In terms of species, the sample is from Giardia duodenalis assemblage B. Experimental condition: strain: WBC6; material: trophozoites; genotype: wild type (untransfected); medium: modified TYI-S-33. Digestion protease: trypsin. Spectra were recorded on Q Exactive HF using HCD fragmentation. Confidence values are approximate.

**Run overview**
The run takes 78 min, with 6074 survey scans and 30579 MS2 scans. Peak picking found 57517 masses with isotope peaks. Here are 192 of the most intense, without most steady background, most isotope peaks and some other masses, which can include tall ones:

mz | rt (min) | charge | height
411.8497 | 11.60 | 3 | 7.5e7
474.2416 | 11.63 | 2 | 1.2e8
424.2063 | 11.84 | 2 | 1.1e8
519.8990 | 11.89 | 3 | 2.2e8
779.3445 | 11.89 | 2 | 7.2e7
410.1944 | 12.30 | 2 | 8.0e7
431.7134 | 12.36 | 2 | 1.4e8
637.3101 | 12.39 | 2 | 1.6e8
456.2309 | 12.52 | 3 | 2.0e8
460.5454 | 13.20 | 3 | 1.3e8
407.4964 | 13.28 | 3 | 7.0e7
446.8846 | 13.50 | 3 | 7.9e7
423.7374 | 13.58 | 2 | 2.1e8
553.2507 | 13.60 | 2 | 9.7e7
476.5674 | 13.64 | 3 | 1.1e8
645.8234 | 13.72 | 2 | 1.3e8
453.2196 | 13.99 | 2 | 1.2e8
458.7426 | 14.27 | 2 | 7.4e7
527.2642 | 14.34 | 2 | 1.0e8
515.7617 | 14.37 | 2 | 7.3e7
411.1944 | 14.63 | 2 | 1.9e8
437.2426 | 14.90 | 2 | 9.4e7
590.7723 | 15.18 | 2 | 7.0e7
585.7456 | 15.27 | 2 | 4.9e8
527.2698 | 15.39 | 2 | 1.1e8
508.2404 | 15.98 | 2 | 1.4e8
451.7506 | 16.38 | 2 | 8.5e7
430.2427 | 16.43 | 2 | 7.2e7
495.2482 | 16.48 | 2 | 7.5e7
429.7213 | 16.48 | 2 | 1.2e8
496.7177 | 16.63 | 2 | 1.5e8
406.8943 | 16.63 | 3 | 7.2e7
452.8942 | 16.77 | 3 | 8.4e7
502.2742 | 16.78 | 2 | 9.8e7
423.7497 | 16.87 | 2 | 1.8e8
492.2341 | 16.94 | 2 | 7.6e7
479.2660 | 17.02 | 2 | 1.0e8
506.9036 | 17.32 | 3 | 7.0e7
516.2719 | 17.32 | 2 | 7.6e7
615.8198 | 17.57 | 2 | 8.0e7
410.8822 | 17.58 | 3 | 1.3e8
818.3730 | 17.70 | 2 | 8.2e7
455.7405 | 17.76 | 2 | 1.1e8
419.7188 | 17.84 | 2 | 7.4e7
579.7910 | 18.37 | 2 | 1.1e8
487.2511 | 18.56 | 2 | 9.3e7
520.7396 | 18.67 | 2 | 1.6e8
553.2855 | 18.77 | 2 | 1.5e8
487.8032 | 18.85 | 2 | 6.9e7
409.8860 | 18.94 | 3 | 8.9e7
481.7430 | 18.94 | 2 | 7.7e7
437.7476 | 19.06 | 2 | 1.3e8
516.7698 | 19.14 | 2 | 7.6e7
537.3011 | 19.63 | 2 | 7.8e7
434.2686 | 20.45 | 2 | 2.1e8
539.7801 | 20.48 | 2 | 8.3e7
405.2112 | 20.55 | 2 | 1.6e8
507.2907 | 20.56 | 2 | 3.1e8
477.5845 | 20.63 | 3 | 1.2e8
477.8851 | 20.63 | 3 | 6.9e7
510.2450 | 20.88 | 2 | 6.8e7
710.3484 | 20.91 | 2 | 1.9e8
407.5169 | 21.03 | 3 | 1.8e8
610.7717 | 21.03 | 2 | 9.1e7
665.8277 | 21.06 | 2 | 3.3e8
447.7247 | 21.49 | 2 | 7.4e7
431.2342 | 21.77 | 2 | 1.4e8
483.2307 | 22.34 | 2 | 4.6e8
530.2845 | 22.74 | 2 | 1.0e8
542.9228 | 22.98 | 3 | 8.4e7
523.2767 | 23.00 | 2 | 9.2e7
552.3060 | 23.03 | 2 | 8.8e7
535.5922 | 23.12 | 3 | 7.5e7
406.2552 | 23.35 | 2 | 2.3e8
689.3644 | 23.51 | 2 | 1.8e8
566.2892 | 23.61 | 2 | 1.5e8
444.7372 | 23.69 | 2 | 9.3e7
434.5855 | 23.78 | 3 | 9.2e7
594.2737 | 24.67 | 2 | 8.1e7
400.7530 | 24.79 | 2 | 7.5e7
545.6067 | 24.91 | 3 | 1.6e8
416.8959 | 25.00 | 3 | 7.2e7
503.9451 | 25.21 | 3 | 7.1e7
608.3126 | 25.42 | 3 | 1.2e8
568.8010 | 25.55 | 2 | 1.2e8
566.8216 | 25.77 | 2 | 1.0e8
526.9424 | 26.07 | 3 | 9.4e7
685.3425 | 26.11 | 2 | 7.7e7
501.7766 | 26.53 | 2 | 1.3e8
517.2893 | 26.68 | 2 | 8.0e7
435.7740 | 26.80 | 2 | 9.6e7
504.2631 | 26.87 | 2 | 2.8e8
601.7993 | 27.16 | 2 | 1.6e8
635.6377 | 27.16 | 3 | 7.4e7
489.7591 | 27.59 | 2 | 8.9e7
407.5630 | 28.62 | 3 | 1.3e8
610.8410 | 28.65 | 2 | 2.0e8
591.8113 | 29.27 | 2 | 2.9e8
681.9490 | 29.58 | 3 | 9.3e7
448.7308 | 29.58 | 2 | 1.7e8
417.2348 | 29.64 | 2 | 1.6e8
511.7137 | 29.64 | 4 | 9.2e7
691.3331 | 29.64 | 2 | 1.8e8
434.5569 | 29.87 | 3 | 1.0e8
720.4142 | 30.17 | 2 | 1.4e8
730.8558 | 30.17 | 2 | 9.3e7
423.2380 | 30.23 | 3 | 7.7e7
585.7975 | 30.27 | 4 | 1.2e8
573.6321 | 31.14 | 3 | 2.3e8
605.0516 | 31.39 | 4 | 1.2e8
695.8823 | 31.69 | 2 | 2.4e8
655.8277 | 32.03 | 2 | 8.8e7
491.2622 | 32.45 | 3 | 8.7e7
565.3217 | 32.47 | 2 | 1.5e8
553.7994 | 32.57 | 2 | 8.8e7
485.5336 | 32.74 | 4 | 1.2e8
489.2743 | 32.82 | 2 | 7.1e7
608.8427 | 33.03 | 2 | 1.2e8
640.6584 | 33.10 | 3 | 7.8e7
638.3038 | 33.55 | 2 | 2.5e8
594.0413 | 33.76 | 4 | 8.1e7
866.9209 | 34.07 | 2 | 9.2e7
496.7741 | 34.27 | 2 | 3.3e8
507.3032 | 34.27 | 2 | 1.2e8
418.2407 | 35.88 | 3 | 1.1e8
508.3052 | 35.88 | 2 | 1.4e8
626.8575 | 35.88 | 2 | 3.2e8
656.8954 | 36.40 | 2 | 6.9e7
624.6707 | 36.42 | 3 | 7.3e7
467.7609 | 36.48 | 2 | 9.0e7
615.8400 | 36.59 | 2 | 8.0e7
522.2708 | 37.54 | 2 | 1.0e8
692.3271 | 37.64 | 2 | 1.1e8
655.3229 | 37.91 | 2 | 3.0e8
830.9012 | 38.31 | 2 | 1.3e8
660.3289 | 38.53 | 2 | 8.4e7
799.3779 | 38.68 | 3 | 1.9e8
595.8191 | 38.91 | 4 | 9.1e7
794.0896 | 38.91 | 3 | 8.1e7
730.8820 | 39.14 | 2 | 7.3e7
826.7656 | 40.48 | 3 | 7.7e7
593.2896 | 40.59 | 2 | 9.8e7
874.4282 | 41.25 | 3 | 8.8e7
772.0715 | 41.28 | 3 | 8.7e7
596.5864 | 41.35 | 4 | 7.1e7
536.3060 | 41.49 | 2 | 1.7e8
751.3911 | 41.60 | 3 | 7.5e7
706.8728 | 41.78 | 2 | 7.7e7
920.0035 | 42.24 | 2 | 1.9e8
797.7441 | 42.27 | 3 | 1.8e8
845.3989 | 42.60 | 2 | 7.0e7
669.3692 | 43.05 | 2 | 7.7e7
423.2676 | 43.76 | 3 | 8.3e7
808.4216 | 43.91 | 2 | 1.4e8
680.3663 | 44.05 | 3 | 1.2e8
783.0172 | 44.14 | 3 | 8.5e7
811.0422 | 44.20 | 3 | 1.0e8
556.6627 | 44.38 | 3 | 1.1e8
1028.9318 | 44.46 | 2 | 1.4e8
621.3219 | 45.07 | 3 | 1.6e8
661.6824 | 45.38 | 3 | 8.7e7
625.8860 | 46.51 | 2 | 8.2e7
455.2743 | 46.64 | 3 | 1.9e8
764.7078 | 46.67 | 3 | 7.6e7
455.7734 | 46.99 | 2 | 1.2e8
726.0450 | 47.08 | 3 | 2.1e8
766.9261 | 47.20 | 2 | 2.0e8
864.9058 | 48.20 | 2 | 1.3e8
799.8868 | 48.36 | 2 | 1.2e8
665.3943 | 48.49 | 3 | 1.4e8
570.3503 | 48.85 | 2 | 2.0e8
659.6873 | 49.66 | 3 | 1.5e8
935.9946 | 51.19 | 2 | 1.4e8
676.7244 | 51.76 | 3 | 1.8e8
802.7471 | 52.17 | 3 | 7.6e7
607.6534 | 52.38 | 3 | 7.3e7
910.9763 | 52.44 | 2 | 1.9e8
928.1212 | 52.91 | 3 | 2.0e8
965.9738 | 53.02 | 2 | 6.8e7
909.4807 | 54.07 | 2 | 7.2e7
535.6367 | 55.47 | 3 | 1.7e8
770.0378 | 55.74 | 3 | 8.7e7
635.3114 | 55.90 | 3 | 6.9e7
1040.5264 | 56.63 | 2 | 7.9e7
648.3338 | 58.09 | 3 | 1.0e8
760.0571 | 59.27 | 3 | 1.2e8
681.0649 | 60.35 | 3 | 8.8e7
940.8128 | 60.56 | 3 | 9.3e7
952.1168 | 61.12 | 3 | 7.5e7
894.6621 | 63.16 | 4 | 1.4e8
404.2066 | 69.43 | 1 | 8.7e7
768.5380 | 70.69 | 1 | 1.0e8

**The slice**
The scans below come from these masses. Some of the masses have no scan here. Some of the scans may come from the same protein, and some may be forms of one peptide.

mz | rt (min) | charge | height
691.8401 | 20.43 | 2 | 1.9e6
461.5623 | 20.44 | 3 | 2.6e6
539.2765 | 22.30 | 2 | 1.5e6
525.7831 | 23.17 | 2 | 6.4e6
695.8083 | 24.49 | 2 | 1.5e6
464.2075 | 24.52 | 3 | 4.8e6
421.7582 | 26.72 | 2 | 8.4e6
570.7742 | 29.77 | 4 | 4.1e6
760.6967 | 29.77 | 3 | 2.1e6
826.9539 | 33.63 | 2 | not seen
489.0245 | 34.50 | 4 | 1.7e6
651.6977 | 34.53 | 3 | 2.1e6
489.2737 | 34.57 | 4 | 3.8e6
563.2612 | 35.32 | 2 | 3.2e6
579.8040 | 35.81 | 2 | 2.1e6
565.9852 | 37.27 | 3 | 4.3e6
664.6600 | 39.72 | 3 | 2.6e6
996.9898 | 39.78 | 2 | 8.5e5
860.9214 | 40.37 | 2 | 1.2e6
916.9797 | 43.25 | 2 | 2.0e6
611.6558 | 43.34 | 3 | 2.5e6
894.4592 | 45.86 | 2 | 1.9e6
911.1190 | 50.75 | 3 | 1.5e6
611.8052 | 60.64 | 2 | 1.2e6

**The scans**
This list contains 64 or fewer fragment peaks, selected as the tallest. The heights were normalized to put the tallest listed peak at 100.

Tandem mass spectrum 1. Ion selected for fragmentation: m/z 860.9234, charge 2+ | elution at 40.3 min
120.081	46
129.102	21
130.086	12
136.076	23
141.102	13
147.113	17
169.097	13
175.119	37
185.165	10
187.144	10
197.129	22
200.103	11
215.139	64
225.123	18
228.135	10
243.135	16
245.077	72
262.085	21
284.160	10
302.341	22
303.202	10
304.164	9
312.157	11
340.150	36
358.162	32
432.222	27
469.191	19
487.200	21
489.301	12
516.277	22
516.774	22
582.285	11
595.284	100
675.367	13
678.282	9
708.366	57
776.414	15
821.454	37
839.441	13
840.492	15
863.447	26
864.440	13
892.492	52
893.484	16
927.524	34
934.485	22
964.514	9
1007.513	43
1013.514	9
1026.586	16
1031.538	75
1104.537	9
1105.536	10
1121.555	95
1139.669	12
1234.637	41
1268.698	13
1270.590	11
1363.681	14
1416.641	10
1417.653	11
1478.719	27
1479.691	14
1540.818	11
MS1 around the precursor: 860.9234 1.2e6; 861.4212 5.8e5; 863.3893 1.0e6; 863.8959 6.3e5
Rank 1: EIDELNDALIYQER (confidence 99%)
Assigned peaks: imm(Y) 136.08 | y(1) 175.12 | a(2) 215.14 | b(2)-H2O 225.12 | internal LN 228.14 | b(2) 243.14 | internal DE 245.08 | y(2) 304.16 | b(3)-H2O 340.15 | b(3) 358.16 | y(3) 432.22 | b(4)-H2O 469.19 | b(4) 487.20 | b(5)-H2O 582.29 | y(4) 595.28 | y(5) 708.37 | y(6) 821.45 | y(7) 892.49 | y(8) 1007.51 | y(9)-NH3 1104.54 | y(9)-NH3 iso1 1105.54 | y(9) 1121.56 | y(10) 1234.64 | y(11) 1363.68 | y(12) 1478.72
Another precursor seems to contribute: TC(cam)LQVGDHGSTLFMPASTGESVGVK [z=3] - y(1) 147.11 | b(2) 262.09 | y(3) 303.20 | y(5) 489.30 | y(7) 675.37 | y(8) 776.41 | y(9) 863.45 | y(10) 934.49 | y(11) 1031.54

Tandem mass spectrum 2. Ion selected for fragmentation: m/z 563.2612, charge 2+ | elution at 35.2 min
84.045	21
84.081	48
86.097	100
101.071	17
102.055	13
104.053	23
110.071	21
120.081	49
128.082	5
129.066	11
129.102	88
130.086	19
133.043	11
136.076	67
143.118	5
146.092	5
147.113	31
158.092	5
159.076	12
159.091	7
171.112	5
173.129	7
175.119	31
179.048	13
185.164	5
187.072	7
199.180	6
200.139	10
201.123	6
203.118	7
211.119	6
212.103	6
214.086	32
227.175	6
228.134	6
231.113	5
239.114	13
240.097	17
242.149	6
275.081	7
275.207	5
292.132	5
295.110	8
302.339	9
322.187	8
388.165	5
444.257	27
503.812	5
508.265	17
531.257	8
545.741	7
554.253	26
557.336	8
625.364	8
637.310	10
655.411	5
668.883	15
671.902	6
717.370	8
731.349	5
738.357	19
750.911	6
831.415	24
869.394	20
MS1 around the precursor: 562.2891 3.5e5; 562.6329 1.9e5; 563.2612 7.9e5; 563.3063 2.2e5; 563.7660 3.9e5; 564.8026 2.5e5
Rank 1: QQMTEWFR (confidence 99%)
Assigned peaks: imm(E-H2O) 84.05 | a(1) 101.07 | imm(E) 102.06 | imm(M) 104.05 | imm(F) 120.08 | y(1)-NH3 158.09 | imm(W) 159.09 | y(1) 175.12 | b(2)-H2O 239.11 | b(2)-NH3 240.10 | y(2) 322.19 | b(3) 388.17 | y(3) 508.27 | p-H2O++ 554.25 | y(4) 637.31 | y(5) 738.36 | y(6) 869.39

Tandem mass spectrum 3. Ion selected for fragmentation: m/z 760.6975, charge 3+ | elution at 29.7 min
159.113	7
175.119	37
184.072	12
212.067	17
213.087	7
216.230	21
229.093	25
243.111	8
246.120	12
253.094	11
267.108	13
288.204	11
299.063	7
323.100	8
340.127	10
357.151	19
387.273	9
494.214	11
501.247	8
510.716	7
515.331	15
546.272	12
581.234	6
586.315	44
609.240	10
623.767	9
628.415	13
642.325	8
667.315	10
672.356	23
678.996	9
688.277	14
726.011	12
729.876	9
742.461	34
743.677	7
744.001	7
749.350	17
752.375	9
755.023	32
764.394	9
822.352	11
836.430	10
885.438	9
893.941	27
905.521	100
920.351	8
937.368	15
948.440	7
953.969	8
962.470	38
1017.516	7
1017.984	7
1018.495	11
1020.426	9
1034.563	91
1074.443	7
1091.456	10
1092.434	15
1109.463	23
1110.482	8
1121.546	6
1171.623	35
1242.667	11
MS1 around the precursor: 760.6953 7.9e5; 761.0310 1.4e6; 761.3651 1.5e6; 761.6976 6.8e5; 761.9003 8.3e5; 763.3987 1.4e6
Rank 1: NNQHDNVDTAHEYNLQVLR (confidence 99%)
Assigned peaks: y(1) 175.12 | b(2)-NH3 212.07 | b(2) 229.09 | internal NQ 243.11 | internal HD 253.09 | internal HE 267.11 | y(2) 288.20 | b(3)-NH3 340.13 | b(3) 357.15 | y(3) 387.27 | b(4) 494.21 | b(9)-H2O++ 510.72 | y(4) 515.33 | y(9)++ 586.32 | b(5) 609.24 | b(11)++ 623.77 | y(5) 628.42 | y(11)++ 672.36 | b(12)++ 688.28 | y(12)++ 729.88 | y(6) 742.46 | p-NH3+++ 755.02 | b(7) 822.35 | y(14)++ 836.43 | y(15)-NH3++ 885.44 | y(15)++ 893.94 | y(7) 905.52 | b(8)-NH3 920.35 | b(8) 937.37 | y(16)-NH3++ 953.97 | y(16)++ 962.47 | y(17)-NH3++ 1017.98 | b(9)-H2O 1020.43 | y(8) 1034.56 | b(10)-H2O 1091.46 | b(10)-NH3 1092.43 | b(10) 1109.46 | y(9) 1171.62 | y(10) 1242.67

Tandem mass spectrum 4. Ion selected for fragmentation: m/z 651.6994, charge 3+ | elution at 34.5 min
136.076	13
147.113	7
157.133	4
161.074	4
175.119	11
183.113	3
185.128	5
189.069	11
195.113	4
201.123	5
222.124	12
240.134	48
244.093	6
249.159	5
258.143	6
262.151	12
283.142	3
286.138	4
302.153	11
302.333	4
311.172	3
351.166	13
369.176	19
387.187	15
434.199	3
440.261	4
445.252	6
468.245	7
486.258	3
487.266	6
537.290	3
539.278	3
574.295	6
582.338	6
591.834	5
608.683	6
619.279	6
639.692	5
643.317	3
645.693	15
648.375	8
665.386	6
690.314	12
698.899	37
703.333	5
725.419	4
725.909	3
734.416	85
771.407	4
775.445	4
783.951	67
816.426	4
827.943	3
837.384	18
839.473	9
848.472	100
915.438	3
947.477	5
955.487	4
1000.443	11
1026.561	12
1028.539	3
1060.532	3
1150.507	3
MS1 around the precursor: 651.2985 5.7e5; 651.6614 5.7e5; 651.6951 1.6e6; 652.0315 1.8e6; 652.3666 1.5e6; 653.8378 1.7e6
Rank 1: EKEVATIRPLLEEAQAR (confidence 99%)
Assigned peaks: y(1) 175.12 | b(2)-H2O 240.13 | b(2) 258.14 | b(3)-H2O 369.18 | b(3) 387.19 | y(4) 445.25 | b(4)-H2O 468.25 | b(4) 486.26 | b(5)-H2O 539.28 | y(5) 574.30 | y(10)++ 591.83 | y(16)+++ 608.68 | p-H2O+++ 645.69 | y(11)++ 648.38 | y(12)++ 698.90 | y(6) 703.33 | y(13)-H2O++ 725.42 | y(13)-NH3++ 725.91 | y(13)++ 734.42 | y(14)-NH3++ 775.45 | y(14)++ 783.95 | y(7) 816.43 | y(15)-H2O++ 839.47 | y(15)++ 848.47 | y(9) 1026.56

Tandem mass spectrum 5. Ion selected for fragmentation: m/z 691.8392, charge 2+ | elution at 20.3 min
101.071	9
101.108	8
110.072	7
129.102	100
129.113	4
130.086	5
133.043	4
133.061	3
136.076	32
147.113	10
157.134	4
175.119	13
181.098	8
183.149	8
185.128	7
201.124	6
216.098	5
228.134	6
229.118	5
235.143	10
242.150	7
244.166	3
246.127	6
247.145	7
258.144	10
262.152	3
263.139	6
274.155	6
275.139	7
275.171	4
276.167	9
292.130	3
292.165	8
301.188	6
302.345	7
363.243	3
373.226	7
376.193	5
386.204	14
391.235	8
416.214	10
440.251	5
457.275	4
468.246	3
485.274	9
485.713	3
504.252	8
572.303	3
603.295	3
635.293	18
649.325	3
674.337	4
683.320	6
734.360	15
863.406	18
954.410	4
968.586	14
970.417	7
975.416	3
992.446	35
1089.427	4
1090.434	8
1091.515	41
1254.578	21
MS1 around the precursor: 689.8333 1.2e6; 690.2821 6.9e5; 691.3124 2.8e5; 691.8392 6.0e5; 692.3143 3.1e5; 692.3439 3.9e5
Rank 1: KYVEEVMQNSR (confidence 99%)
Assigned peaks: imm(Q) 101.07 | a(1) 101.11 | imm(R) 129.11 | imm(Y) 136.08 | y(1) 175.12 | internal VE-CO 201.12 | internal VE 229.12 | internal YV-CO 235.14 | y(2) 262.15 | internal YV 263.14 | b(2)-H2O 274.16 | b(2)-NH3 275.14 | b(2) 292.17 | a(3) 363.24 | b(3)-H2O 373.23 | y(3) 376.19 | b(3) 391.24 | y(4) 504.25 | y(5) 635.29 | b(5) 649.33 | p-NH3++ 683.32 | y(6) 734.36 | y(7) 863.41 | y(8)-NH3 975.42 | y(8) 992.45 | y(9) 1091.52 | y(10) 1254.58

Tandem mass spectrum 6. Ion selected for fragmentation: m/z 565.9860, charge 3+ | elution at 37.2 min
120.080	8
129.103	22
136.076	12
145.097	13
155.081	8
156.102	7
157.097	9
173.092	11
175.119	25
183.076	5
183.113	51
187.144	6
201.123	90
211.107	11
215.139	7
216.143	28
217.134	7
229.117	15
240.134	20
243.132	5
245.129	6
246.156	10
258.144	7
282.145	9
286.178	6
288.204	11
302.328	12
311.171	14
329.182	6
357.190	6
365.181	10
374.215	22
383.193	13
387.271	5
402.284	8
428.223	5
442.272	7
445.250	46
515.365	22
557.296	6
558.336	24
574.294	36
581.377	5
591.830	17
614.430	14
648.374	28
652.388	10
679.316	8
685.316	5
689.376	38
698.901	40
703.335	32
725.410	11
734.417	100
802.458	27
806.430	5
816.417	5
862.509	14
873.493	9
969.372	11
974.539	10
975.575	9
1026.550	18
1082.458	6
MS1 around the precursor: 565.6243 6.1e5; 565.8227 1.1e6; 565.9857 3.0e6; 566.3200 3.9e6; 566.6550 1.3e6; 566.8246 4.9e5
Relative to scan 4, the neutral mass is about 257.14 Da lighter. The peaks in common include scan 4's y(5), y(6), y(7), y(9), y(10)++, y(11)++, y(12)++ and y(13)++. Moved by the same mass: that scan's b(4) to 229.12 (b(2) here).
Rank 1: EVATIRPLLEEAQAR (confidence 99%)
Assigned peaks: internal AT-CO 145.10 | internal AT-H2O 155.08 | internal AT 173.09 | y(1) 175.12 | internal TI-CO 187.14 | a(2) 201.12 | b(2)-H2O 211.11 | internal TI 215.14 | b(2) 229.12 | internal LE 243.13 | y(2) 246.16 | b(3)-H2O 282.15 | y(3)-NH3 357.19 | y(3) 374.22 | b(4)-H2O 383.19 | y(4)-NH3 428.22 | y(4) 445.25 | y(5) 574.29 | y(10)++ 591.83 | y(11)++ 648.37 | y(6)-H2O 685.32 | y(12)++ 698.90 | y(6) 703.34 | y(13)-H2O++ 725.41 | y(13)++ 734.42 | y(7) 816.42 | b(8)-H2O 862.51 | y(9) 1026.55

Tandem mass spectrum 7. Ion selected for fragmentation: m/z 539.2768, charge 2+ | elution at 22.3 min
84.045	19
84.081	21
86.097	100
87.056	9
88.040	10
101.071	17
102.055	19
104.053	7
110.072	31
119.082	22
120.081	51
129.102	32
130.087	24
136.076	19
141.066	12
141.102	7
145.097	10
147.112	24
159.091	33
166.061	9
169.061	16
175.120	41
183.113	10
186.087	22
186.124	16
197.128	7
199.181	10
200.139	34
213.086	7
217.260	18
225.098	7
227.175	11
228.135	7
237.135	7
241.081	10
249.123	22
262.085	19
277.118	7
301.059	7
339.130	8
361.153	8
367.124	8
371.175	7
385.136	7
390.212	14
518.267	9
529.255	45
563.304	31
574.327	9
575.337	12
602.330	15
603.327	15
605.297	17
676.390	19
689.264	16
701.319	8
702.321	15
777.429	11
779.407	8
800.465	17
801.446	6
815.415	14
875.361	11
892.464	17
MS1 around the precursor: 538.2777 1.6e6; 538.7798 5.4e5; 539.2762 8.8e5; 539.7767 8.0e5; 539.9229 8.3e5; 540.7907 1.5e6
Rank 1: ANDTISSLEK (confidence 99%)
Assigned peaks: imm(E-H2O) 84.05 | imm(K-NH3) 84.08 | imm(L/I) 86.10 | imm(N) 87.06 | imm(D) 88.04 | imm(E) 102.06 | y(1)-H2O 129.10 | y(1)-NH3 130.09 | y(1) 147.11 | b(2)-NH3 169.06 | b(2) 186.09 | b(4)-NH3 385.14 | y(5) 563.30 | y(6) 676.39 | y(7) 777.43 | y(8) 892.46

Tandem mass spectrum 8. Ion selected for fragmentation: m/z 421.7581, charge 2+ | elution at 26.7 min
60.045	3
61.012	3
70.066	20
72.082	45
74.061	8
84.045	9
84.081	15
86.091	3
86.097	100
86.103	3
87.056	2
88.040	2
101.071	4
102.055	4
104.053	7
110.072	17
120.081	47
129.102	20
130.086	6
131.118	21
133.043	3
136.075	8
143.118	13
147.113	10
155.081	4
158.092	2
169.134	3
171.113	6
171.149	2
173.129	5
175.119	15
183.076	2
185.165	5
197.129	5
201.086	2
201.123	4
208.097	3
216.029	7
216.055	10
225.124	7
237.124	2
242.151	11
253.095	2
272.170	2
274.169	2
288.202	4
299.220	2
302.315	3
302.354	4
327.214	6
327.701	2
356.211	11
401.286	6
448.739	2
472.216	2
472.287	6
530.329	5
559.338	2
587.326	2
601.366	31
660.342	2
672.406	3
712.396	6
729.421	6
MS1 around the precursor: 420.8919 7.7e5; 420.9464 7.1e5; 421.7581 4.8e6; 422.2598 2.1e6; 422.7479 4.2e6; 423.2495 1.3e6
Rank 1: LQAELLR (confidence 99%)
Assigned peaks: imm(E-H2O) 84.05 | imm(L/I) 86.10 | imm(Q) 101.07 | imm(E) 102.06 | y(1)-NH3 158.09 | y(1) 175.12 | b(2)-NH3 225.12 | b(2) 242.15 | y(2) 288.20 | y(6)-H2O++ 356.21 | y(3) 401.29 | y(4) 530.33 | y(5) 601.37 | y(6)-NH3 712.40 | y(6) 729.42

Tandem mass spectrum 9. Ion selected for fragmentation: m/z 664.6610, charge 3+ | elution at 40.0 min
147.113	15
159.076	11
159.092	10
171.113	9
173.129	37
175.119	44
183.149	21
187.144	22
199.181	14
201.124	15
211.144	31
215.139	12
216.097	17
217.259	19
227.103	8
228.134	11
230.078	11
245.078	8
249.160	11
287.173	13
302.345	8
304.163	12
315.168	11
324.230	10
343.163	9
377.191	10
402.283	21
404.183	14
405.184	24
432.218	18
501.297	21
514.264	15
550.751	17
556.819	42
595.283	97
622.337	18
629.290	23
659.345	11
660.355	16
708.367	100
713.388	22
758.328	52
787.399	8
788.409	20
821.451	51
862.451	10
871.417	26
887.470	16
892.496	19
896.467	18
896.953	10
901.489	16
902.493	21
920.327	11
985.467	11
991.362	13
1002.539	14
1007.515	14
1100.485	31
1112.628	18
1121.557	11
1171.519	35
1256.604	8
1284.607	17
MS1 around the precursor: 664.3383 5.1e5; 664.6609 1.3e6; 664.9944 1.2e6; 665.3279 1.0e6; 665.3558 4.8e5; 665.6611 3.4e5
Relative to scan 1, the neutral mass is about 271.13 Da heavier. Shared peaks include scan 1's y(2), y(3), y(4), y(5), y(6), y(7), y(8) and y(9). Moved by the same mass: that scan's b(2) to 514.26 (b(4) here), b(3) to 629.29 (b(5) here), b(4) to 758.33 (b(6) here).
Rank 1: DREIDELNDALIYQER (confidence 99%)
Assigned peaks: y(1) 175.12 | internal LN 228.13 | internal ND 230.08 | internal DE 245.08 | y(2) 304.16 | internal LND 343.16 | y(3) 432.22 | b(4) 514.26 | b(9)++ 550.75 | y(4) 595.28 | b(5) 629.29 | y(5) 708.37 | b(6) 758.33 | y(13)-H2O++ 787.40 | y(6) 821.45 | b(7) 871.42 | y(7) 892.50 | b(8) 985.47 | y(8) 1007.52 | b(9) 1100.49 | y(9) 1121.56 | b(10) 1171.52 | a(11) 1256.60 | b(11) 1284.61

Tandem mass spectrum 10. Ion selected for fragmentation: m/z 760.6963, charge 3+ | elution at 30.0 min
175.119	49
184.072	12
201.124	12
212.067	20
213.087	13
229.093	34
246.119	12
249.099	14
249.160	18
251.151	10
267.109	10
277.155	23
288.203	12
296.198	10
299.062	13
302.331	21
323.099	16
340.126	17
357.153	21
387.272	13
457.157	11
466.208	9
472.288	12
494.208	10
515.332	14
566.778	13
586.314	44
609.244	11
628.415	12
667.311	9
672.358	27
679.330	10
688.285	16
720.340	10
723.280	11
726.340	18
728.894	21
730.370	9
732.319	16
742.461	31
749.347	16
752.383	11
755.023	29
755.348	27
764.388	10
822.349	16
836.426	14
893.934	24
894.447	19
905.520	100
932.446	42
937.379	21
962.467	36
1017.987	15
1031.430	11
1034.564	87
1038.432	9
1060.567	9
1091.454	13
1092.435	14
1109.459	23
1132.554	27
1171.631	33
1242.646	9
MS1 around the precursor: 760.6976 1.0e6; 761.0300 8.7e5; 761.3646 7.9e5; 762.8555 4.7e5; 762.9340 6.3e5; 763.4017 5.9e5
The same precursor as scan 3 and at about the same time. The peaks in common include that scan's y(8), y(9), y(9)++, y(10), y(11)++, y(14)++, y(15)++ and y(16)++.
Rank 1: NNQHDNVDTAHEYNLQVLR (confidence 99%)
Assigned peaks: y(1) 175.12 | b(2)-NH3 212.07 | b(2) 229.09 | internal HE-H2O 249.10 | internal HE 267.11 | y(2) 288.20 | b(3)-NH3 340.13 | b(3) 357.15 | y(3) 387.27 | internal HDNV 466.21 | b(4) 494.21 | y(4) 515.33 | y(9)++ 586.31 | b(5) 609.24 | y(5) 628.42 | y(11)++ 672.36 | b(12)++ 688.29 | b(6) 723.28 | y(6) 742.46 | p-NH3+++ 755.02 | b(7) 822.35 | y(14)++ 836.43 | y(15)++ 893.93 | y(7) 905.52 | b(8) 937.38 | y(16)++ 962.47 | y(17)-NH3++ 1017.99 | y(8) 1034.56 | b(9) 1038.43 | b(10)-H2O 1091.45 | b(10)-NH3 1092.44 | b(10) 1109.46 | y(9) 1171.63 | y(10) 1242.65

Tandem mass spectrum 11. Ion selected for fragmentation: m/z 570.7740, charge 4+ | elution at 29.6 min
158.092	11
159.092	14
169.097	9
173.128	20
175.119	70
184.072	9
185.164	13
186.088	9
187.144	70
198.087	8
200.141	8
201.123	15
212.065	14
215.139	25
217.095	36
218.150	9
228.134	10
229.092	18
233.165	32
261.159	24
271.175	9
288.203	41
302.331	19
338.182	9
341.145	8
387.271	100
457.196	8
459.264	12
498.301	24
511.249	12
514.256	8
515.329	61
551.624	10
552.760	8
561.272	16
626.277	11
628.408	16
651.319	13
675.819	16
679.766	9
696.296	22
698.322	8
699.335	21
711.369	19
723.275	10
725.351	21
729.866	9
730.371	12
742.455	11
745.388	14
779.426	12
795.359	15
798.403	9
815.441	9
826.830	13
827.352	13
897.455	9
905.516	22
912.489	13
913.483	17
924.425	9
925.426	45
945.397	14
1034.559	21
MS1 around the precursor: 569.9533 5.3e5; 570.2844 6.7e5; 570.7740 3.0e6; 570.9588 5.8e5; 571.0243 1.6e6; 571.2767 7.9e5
The same neutral mass as scan 10, in a different charge state and at about the same time. The peaks in common include that scan's y(1), y(2), y(3), y(4), y(5), y(6), y(7) and y(8).
Rank 1: NNQHDNVDTAHEYNLQVLR (confidence 99%)
Assigned peaks: y(1)-NH3 158.09 | y(1) 175.12 | b(2)-NH3 212.07 | b(2) 229.09 | y(2)-NH3 271.18 | y(2) 288.20 | y(3) 387.27 | y(4)-NH3 498.30 | y(4) 515.33 | y(5) 628.41 | b(12)-NH3++ 679.77 | b(6) 723.28 | y(12)++ 729.87 | y(12)++ iso1 730.37 | y(6) 742.46 | b(14)++ 826.83 | y(7) 905.52 | y(8) 1034.56

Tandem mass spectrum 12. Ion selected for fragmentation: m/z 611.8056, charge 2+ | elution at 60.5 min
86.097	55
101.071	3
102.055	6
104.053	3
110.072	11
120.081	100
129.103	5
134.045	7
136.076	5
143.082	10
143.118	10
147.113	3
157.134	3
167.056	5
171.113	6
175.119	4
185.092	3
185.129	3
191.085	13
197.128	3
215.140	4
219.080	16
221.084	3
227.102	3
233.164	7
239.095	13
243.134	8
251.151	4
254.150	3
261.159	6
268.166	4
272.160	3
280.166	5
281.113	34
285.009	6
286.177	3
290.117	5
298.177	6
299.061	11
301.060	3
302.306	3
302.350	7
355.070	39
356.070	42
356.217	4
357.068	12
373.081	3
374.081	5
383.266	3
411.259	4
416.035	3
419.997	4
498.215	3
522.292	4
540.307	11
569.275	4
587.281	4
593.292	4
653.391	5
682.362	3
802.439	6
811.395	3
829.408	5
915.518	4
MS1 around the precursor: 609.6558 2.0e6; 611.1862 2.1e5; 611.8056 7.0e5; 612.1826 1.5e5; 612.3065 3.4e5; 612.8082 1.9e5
Rank 1: SMAPSLLEIFD (confidence 99%)
Assigned peaks: imm(L/I) 86.10 | imm(E) 102.06 | imm(M) 104.05 | imm(F) 120.08 | y(1) 134.05 | internal PS 185.09 | a(2) 191.09 | internal LE-CO 215.14 | b(2) 219.08 | internal IF-CO 233.16 | internal LE 243.13 | internal IF 261.16 | internal PSL-H2O 280.17 | y(2) 281.11 | b(3) 290.12 | internal PSL 298.18 | internal LLE 356.22 | internal PSLL 411.26 | b(6)-H2O 569.28 | b(6) 587.28 | b(7)-H2O 682.36 | b(8)-H2O 811.40 | b(8) 829.41

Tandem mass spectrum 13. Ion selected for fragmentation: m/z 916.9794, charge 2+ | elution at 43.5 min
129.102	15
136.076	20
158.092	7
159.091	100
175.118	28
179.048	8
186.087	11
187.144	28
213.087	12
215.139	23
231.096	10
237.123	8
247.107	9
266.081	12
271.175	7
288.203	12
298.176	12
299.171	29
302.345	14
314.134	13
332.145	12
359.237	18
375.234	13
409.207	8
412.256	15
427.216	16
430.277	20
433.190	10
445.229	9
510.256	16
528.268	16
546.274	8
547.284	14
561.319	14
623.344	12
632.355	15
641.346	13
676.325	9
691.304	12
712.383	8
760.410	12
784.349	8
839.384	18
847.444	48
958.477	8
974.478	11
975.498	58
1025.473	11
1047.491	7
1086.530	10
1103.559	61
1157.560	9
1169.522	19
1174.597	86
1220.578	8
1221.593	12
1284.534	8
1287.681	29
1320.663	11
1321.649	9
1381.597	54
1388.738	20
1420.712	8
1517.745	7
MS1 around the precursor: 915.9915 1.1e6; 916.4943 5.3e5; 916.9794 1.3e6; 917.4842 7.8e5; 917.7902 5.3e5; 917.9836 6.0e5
Rank 1: TLTETLAQQSQAMAALR (confidence 99%)
Assigned peaks: y(1)-NH3 158.09 | y(1) 175.12 | a(2) 187.14 | internal TE-H2O 213.09 | b(2) 215.14 | internal TE 231.10 | y(2)-NH3 271.18 | y(2) 288.20 | b(3)-H2O 298.18 | internal TET-H2O 314.13 | internal TET 332.15 | y(3) 359.24 | b(4)-H2O 427.22 | y(4) 430.28 | b(4) 445.23 | b(5)-H2O 528.27 | b(5) 546.27 | y(5) 561.32 | y(6) 632.36 | b(6)-H2O 641.35 | b(7)-H2O 712.38 | y(7) 760.41 | y(8) 847.44 | y(9)-NH3 958.48 | y(9) 975.50 | y(10)-NH3 1086.53 | y(10) 1103.56 | y(11)-NH3 1157.56 | y(11) 1174.60 | y(12) 1287.68 | y(13) 1388.74

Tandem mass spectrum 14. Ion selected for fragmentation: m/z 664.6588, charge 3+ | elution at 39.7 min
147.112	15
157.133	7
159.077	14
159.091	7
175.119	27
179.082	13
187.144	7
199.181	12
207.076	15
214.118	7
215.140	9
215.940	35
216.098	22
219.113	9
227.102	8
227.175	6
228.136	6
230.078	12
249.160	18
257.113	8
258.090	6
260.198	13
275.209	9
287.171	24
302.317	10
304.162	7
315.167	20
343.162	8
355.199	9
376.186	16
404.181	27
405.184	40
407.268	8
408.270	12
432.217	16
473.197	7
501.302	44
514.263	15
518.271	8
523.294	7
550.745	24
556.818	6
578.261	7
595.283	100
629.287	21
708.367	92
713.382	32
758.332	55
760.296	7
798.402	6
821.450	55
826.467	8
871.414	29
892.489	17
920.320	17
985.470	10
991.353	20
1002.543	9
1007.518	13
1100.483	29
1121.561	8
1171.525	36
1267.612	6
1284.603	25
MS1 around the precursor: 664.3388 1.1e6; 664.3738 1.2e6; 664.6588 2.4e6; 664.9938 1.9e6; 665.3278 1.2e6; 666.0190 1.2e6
Same precursor as scan 9 and at about the same time. Shared peaks include scan 9's y(2), y(3), y(4), y(5), y(6), y(7), y(8) and y(9).
Rank 1: DREIDELNDALIYQER (confidence 99%)
Assigned peaks: y(1) 175.12 | internal LI-CO 199.18 | internal LI 227.18 | internal LN 228.14 | internal ND 230.08 | y(2) 304.16 | internal LND 343.16 | y(3) 432.22 | b(4) 514.26 | b(9)++ 550.75 | y(4)-NH3 578.26 | y(4) 595.28 | b(5) 629.29 | y(5) 708.37 | b(6) 758.33 | y(6) 821.45 | b(7) 871.41 | y(7) 892.49 | y(8) 1007.52 | b(9) 1100.48 | y(9) 1121.56 | b(10) 1171.53 | b(11) 1284.60

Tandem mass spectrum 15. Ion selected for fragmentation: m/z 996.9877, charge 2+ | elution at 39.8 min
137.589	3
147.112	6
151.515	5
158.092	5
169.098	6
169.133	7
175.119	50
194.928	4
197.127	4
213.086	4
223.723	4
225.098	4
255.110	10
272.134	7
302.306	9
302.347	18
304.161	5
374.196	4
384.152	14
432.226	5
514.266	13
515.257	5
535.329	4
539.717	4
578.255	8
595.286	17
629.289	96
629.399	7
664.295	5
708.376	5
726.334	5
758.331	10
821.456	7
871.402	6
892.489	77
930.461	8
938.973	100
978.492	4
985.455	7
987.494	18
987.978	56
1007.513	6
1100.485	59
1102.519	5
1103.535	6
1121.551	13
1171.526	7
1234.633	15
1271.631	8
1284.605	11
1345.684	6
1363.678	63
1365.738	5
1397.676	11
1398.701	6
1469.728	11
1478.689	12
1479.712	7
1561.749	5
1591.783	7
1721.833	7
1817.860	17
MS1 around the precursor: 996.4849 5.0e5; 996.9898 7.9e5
Rank 1: DREIDELNDALIYQER as its M+1 isotope (confidence 99%)
Assigned peaks: y(1)-NH3 158.09 | y(1) 175.12 | b(2)-NH3 255.11 | b(2) 272.13 | y(2) 304.16 | b(3)-NH3 384.15 | y(3) 432.23 | b(4) 514.27 | y(4)-NH3 578.26 | y(4) 595.29 | b(5) 629.29 | y(5) 708.38 | b(6) 758.33 | y(6) 821.46 | b(7) 871.40 | y(7) 892.49 | y(15)-NH3++ 930.46 | y(15)++ 938.97 | b(8) 985.46 | p-H2O++ 987.49 | p-NH3++ 987.98 | y(8) 1007.51 | b(9) 1100.49 | y(9)-H2O 1103.54 | y(9) 1121.55 | b(10) 1171.53 | y(10) 1234.63 | b(11) 1284.61 | y(11)-H2O 1345.68 | y(11) 1363.68 | b(12) 1397.68 | y(12) 1478.69 | y(13) 1591.78 | b(15) 1817.86

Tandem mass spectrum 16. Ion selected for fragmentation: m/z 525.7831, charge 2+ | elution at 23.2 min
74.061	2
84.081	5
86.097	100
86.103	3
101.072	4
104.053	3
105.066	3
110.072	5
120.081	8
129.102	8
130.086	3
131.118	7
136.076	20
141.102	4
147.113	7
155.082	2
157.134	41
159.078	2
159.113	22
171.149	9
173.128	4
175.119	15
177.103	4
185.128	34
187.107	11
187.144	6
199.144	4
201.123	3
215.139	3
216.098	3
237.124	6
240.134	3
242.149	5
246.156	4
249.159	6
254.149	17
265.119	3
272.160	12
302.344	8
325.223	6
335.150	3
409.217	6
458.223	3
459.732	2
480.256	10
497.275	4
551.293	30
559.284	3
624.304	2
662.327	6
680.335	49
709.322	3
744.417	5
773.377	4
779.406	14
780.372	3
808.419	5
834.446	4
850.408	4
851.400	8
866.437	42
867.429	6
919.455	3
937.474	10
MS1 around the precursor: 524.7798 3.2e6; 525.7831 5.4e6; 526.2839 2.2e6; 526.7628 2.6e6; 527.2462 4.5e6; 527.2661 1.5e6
Rank 1: LASVEAAYAR (confidence 99%)
Assigned peaks: imm(L/I) 86.10 | imm(Y) 136.08 | a(2) 157.13 | internal AS 159.08 | internal SV-CO 159.11 | y(1) 175.12 | b(2) 185.13 | internal SV 187.11 | y(2) 246.16 | b(3)-H2O 254.15 | b(3) 272.16 | y(3) 409.22 | y(4) 480.26 | y(5) 551.29 | y(6)-H2O 662.33 | y(6) 680.34 | y(7) 779.41 | y(8) 866.44 | y(9)-H2O 919.46 | y(9) 937.47

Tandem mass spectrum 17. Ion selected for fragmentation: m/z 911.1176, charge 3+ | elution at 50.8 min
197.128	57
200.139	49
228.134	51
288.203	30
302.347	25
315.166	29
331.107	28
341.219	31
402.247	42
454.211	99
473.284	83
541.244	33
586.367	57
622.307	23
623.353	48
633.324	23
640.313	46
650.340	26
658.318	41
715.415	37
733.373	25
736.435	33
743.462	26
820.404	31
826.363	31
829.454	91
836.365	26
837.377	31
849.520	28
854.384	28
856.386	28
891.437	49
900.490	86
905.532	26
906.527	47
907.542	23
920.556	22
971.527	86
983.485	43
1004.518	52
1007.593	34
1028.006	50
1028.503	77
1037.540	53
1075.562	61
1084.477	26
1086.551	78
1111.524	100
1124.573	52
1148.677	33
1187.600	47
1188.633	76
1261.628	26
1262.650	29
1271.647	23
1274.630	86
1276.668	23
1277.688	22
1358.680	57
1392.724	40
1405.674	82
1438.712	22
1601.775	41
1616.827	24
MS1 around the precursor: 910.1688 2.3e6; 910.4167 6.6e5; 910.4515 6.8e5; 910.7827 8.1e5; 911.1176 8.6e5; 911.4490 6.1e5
Rank 1: SVVGPMSPPM(ox)QPVMSTDAANEIANLR as its M+3 isotope (confidence 65%) / SVVGPM(ox)SPPMQPVMSTDAANEIANLR as its M+3 isotope (confidence 15%) / SVVGPMSPPMQPVM(ox)STDAANEIANLR as its M+3 isotope (confidence 10%)
Positional isomers that this scan does not fully resolve.
Assigned peaks, taking the likeliest candidate: y(2) 288.20 | y(3) 402.25 | y(4) 473.28 | y(5) 586.37 | b(7)-H2O 640.31 | b(7) 658.32 | y(6) 715.42 | y(7) 829.45 | y(8) 900.49 | y(9) 971.53 | y(10) 1086.55 | y(11) 1187.60 | y(12) 1274.63 | y(13) 1405.67

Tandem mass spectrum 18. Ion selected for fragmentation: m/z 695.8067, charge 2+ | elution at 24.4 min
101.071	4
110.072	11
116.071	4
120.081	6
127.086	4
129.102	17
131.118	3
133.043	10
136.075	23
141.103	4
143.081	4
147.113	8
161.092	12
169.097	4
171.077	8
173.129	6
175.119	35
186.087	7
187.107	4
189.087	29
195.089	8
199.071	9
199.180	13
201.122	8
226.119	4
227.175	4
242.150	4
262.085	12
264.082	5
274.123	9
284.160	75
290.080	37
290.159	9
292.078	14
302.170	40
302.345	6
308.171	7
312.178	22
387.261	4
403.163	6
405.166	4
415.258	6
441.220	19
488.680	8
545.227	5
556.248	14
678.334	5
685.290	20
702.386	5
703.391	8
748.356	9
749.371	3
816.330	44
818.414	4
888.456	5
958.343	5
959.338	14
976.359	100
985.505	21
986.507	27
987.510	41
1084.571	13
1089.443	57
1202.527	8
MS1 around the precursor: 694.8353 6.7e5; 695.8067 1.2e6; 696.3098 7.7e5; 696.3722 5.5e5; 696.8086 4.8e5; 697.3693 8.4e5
Rank 1: TSIIC(cam)MEDEHR (confidence 99%)
Assigned peaks: imm(H) 110.07 | imm(C(cam)) 133.04 | a(2) 161.09 | b(2)-H2O 171.08 | internal SI-CO 173.13 | y(1) 175.12 | b(2) 189.09 | internal II-CO 199.18 | internal SI 201.12 | internal II 227.18 | internal C(cam)M-CO 264.08 | internal IC(cam) 274.12 | b(3)-H2O 284.16 | internal C(cam)M 292.08 | b(3) 302.17 | y(2) 312.18 | a(4) 387.26 | b(4) 415.26 | y(3) 441.22 | y(7)++ 488.68 | y(8)++ 545.23 | y(4) 556.25 | y(5) 685.29 | y(6) 816.33 | y(7)-H2O 958.34 | y(7)-NH3 959.34 | y(7) 976.36 | y(8) 1089.44 | y(9) 1202.53

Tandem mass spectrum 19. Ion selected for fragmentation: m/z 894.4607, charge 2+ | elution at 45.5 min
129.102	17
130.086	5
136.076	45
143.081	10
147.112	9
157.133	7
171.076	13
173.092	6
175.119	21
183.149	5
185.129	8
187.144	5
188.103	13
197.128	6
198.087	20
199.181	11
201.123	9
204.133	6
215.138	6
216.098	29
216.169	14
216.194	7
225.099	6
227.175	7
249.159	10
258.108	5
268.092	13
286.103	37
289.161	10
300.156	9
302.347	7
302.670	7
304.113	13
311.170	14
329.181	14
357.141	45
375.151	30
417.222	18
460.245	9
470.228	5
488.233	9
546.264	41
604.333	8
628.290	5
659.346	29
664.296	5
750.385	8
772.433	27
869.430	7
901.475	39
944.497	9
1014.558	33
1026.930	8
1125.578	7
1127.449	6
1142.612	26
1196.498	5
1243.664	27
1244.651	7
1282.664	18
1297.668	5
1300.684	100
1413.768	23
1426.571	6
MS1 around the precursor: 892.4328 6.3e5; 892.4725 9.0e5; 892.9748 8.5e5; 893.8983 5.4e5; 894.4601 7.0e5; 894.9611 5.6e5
Rank 1: DSTALGTQLELLEQNR (confidence 99%)
Assigned peaks: internal AL-CO 157.13 | internal TA 173.09 | y(1) 175.12 | internal AL 185.13 | internal LL-CO 199.18 | internal LL 227.18 | internal EQ 258.11 | b(3)-H2O 286.10 | y(2) 289.16 | b(3) 304.11 | b(4)-H2O 357.14 | b(4) 375.15 | y(3) 417.22 | b(5)-H2O 470.23 | b(5) 488.23 | y(4) 546.26 | b(7)-H2O 628.29 | y(5) 659.35 | y(6) 772.43 | b(9)-H2O 869.43 | y(7) 901.48 | y(8) 1014.56 | y(9) 1142.61 | y(10) 1243.66 | y(11)-H2O 1282.66 | y(11) 1300.68 | y(12) 1413.77

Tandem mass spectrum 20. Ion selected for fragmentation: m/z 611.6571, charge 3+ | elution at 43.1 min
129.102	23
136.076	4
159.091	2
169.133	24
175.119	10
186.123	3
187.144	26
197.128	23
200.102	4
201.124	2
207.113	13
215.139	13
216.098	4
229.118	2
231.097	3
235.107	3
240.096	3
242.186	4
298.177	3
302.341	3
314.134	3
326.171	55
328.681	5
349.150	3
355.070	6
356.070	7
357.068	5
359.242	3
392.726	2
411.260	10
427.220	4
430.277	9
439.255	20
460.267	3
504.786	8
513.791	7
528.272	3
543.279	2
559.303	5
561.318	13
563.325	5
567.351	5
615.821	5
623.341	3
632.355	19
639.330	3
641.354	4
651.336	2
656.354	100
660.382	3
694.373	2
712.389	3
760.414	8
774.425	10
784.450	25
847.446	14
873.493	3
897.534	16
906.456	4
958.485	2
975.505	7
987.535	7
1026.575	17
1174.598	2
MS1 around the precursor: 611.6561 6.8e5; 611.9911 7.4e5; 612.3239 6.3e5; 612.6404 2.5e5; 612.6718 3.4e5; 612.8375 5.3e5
The same neutral mass as scan 13, in a different charge state and at about the same time. The peaks in common include that scan's y(3), y(4), y(5), y(6), y(7), y(8), y(9) and y(11).
Rank 1: TLTETLAQQSQAMAALR (confidence 99%)
Assigned peaks: y(1) 175.12 | a(2) 187.14 | b(2)-H2O 197.13 | b(2) 215.14 | b(3)-H2O 298.18 | y(3) 359.24 | b(4)-H2O 427.22 | y(4) 430.28 | b(5)-H2O 528.27 | y(10)-H2O++ 543.28 | y(5) 561.32 | y(6) 632.36 | b(6)-H2O 641.35 | b(7)-H2O 712.39 | y(7) 760.41 | y(8) 847.45 | y(9)-NH3 958.49 | y(9) 975.51 | y(11) 1174.60

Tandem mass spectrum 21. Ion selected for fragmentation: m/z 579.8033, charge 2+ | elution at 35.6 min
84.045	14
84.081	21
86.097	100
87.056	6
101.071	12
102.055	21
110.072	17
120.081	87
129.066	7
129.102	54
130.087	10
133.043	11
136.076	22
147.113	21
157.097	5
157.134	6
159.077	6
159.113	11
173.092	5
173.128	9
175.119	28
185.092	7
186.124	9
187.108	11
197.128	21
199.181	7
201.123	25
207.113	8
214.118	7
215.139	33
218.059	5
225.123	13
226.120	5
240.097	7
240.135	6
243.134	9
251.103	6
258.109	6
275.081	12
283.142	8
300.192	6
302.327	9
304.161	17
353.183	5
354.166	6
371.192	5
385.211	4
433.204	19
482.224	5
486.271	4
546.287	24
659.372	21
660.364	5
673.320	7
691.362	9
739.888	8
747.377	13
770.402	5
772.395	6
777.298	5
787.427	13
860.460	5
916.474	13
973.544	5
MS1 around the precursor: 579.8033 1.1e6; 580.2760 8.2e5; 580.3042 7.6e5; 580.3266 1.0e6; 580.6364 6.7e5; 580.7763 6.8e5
Rank 1: ELEQLLEER (confidence 99%)
Assigned peaks: imm(E-H2O) 84.05 | imm(L/I) 86.10 | imm(Q) 101.07 | a(1) 102.06 | y(1) 175.12 | a(2) 215.14 | b(2)-H2O 225.12 | b(2) 243.13 | y(2) 304.16 | internal LEQ-H2O 353.18 | b(3)-H2O 354.17 | internal LEQ 371.19 | y(6)-H2O++ 385.21 | y(3) 433.20 | b(4)-H2O 482.22 | y(4) 546.29 | y(5) 659.37 | y(6)-NH3 770.40 | y(6) 787.43 | y(7) 916.47
Another precursor seems to contribute: SVLLGFQNGPK [z=2] - y(1) 147.11 | b(2) 187.11 | b(3) 300.19 | y(7) 747.38 | y(8) 860.46 | y(9) 973.54

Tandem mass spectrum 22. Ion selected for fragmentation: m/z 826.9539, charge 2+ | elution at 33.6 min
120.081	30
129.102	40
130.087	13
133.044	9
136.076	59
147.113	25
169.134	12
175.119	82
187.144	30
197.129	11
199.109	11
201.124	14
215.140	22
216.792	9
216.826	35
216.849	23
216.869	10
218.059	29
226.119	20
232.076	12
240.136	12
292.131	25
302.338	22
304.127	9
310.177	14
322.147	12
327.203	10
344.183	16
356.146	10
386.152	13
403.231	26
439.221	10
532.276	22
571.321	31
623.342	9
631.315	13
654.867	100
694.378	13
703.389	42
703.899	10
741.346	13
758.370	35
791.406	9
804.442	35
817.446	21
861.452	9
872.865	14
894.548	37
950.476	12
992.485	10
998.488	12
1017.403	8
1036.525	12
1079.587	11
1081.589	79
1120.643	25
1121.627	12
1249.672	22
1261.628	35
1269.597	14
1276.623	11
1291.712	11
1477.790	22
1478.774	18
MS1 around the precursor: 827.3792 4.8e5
Rank 1: TLEARPLIPEEVER as its M+1 isotope (confidence 99%)
Assigned peaks: y(1) 175.12 | a(2) 187.14 | b(2)-H2O 197.13 | b(2) 215.14 | b(3) 344.18 | internal PEE 356.15 | y(3) 403.23 | y(4) 532.28 | b(5) 571.32 | y(11)++ 654.87 | y(6)-NH3 741.35 | y(6) 758.37 | p-H2O++ 817.45 | b(8) 894.55 | y(9) 1081.59 | b(10) 1120.64 | b(11) 1249.67 | y(11)-NH3 1291.71 | b(13) 1477.79

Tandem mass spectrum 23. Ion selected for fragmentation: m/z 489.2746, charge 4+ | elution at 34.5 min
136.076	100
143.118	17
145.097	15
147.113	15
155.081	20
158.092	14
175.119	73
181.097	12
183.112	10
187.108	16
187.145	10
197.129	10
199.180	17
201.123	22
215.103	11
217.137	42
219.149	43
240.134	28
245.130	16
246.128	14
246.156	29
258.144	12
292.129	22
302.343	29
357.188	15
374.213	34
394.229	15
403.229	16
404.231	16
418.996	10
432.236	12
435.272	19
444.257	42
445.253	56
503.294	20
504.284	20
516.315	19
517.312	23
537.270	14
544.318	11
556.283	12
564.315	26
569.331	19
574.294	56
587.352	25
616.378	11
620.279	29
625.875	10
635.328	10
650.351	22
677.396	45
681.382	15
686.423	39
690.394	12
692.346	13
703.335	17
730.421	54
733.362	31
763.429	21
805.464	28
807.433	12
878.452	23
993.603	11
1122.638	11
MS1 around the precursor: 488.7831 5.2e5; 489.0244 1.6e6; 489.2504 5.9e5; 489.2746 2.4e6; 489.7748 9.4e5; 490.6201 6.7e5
Rank 1: EKEVATIRPLLEEAQAR as its M+1 isotope (confidence 99%)
Assigned peaks: y(1)-NH3 158.09 | y(1) 175.12 | b(2)-H2O 240.13 | y(2) 246.16 | b(2) 258.14 | y(3)-NH3 357.19 | y(3) 374.21 | y(4) 445.25 | b(9)-NH3++ 504.28 | y(5)-H2O 556.28 | b(10)++ 569.33 | y(5) 574.29 | b(11)++ 625.88 | b(12)-H2O++ 681.38 | b(12)++ 690.39 | y(6) 703.34

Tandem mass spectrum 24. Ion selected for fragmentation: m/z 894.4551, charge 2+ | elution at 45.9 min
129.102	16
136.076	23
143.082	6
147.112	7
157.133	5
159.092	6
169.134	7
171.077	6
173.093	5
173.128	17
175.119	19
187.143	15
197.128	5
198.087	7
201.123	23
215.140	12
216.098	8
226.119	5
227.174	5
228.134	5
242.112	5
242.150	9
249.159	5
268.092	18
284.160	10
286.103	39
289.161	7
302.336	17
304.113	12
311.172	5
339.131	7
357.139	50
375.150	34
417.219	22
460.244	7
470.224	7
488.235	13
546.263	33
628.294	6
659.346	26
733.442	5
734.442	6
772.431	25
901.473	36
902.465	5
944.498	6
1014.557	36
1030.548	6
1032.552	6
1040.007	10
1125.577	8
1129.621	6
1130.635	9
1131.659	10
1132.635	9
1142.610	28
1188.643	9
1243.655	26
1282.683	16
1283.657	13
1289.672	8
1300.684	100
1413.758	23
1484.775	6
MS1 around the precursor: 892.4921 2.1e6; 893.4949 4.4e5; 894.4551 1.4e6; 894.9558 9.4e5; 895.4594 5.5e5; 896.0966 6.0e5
Same precursor as scan 19 and at about the same time. Shared peaks include that scan's y(5), y(6), y(7), y(8), y(9), y(10), y(11) and y(12).
Rank 1: DSTALGTQLELLEQNR (confidence 90%)
Assigned peaks: internal TA 173.09 | y(1) 175.12 | internal LL 227.17 | internal QL 242.15 | b(3)-H2O 286.10 | y(2) 289.16 | b(3) 304.11 | b(4)-H2O 357.14 | b(4) 375.15 | y(3) 417.22 | b(5)-H2O 470.22 | b(5) 488.24 | y(4) 546.26 | b(7)-H2O 628.29 | y(5) 659.35 | y(6) 772.43 | y(7) 901.47 | y(8) 1014.56 | y(9) 1142.61 | y(10) 1243.66 | y(11)-H2O 1282.68 | y(11)-NH3 1283.66 | y(11) 1300.68 | y(12) 1413.76

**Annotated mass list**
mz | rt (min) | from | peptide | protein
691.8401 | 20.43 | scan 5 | KYVEEVMQNSR | Coiled-coil protein/Viral A-type inclusion protein repeat protein (A0A132NNV1)
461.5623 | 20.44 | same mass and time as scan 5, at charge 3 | KYVEEVMQNSR | Coiled-coil protein/Viral A-type inclusion protein repeat protein (A0A132NNV1)
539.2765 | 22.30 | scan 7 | ANDTISSLEK | Coiled-coil protein/Viral A-type inclusion protein repeat protein (A0A132NNV1)
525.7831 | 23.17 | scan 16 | LASVEAAYAR | Coiled-coil protein/Viral A-type inclusion protein repeat protein (A0A132NNV1)
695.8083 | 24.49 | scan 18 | TSIIC(cam)MEDEHR | Coiled-coil protein/Viral A-type inclusion protein repeat protein (A0A132NNV1)
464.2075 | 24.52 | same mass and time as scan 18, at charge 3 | TSIIC(cam)MEDEHR | Coiled-coil protein/Viral A-type inclusion protein repeat protein (A0A132NNV1)
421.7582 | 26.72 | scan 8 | LQAELLR | Coiled-coil protein/Viral A-type inclusion protein repeat protein (A0A132NNV1)
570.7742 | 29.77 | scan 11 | NNQHDNVDTAHEYNLQVLR | Coiled-coil protein/Viral A-type inclusion protein repeat protein (A0A132NNV1)
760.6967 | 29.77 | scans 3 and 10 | NNQHDNVDTAHEYNLQVLR | Coiled-coil protein/Viral A-type inclusion protein repeat protein (A0A132NNV1)
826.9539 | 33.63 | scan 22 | TLEARPLIPEEVER as its M+1 isotope | Coiled-coil protein/Viral A-type inclusion protein repeat protein (A0A132NNV1)
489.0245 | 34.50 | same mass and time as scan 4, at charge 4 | EKEVATIRPLLEEAQAR | Coiled-coil protein/Viral A-type inclusion protein repeat protein (A0A132NNV1)
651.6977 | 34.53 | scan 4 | EKEVATIRPLLEEAQAR | Coiled-coil protein/Viral A-type inclusion protein repeat protein (A0A132NNV1)
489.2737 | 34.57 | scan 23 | EKEVATIRPLLEEAQAR as its M+1 isotope | Coiled-coil protein/Viral A-type inclusion protein repeat protein (A0A132NNV1)
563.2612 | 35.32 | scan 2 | QQMTEWFR | Coiled-coil protein/Viral A-type inclusion protein repeat protein (A0A132NNV1)
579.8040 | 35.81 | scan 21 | ELEQLLEER | Coiled-coil protein/Viral A-type inclusion protein repeat protein (A0A132NNV1)
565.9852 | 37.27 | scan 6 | EVATIRPLLEEAQAR | Coiled-coil protein/Viral A-type inclusion protein repeat protein (A0A132NNV1)
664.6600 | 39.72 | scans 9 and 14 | DREIDELNDALIYQER | Coiled-coil protein/Viral A-type inclusion protein repeat protein (A0A132NNV1)
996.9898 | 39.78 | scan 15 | DREIDELNDALIYQER as its M+1 isotope | Coiled-coil protein/Viral A-type inclusion protein repeat protein (A0A132NNV1)
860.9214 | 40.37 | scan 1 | EIDELNDALIYQER | Coiled-coil protein/Viral A-type inclusion protein repeat protein (A0A132NNV1)
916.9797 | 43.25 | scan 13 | TLTETLAQQSQAMAALR | Coiled-coil protein/Viral A-type inclusion protein repeat protein (A0A132NNV1)
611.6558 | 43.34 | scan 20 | TLTETLAQQSQAMAALR | Coiled-coil protein/Viral A-type inclusion protein repeat protein (A0A132NNV1)
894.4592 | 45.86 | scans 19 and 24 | DSTALGTQLELLEQNR | Coiled-coil protein/Viral A-type inclusion protein repeat protein (A0A132NNV1)
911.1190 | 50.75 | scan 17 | SVVGPMSPPM(ox)QPVMSTDAANEIANLR as its M+3 isotope (site uncertain) | Coiled-coil protein/Viral A-type inclusion protein repeat protein (A0A132NNV1)
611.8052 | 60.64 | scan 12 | SMAPSLLEIFD | Coiled-coil protein/Viral A-type inclusion protein repeat protein (A0A132NNV1)

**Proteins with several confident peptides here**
- Scans 1, 2, 3, 4, 5, 6, 7, 8, 9, 10, 11, 12, 13, 14, 15, 16, 17, 18, 19, 20, 21, 22, 23 and 24: 17 peptides of Coiled-coil protein/Viral A-type inclusion protein repeat protein (QR46_4310, A0A132NNV1). These scans cover residues 748-758, 804-814, 854-867, 895-903, 1027-1043, 1084-1102, 1164-1179, 1237-1246, 1259-1275, 1282-1297, 1318-1343, 1349-1358, 1594-1600, 1648-1655 and 1661-1671 of its 1671 residues.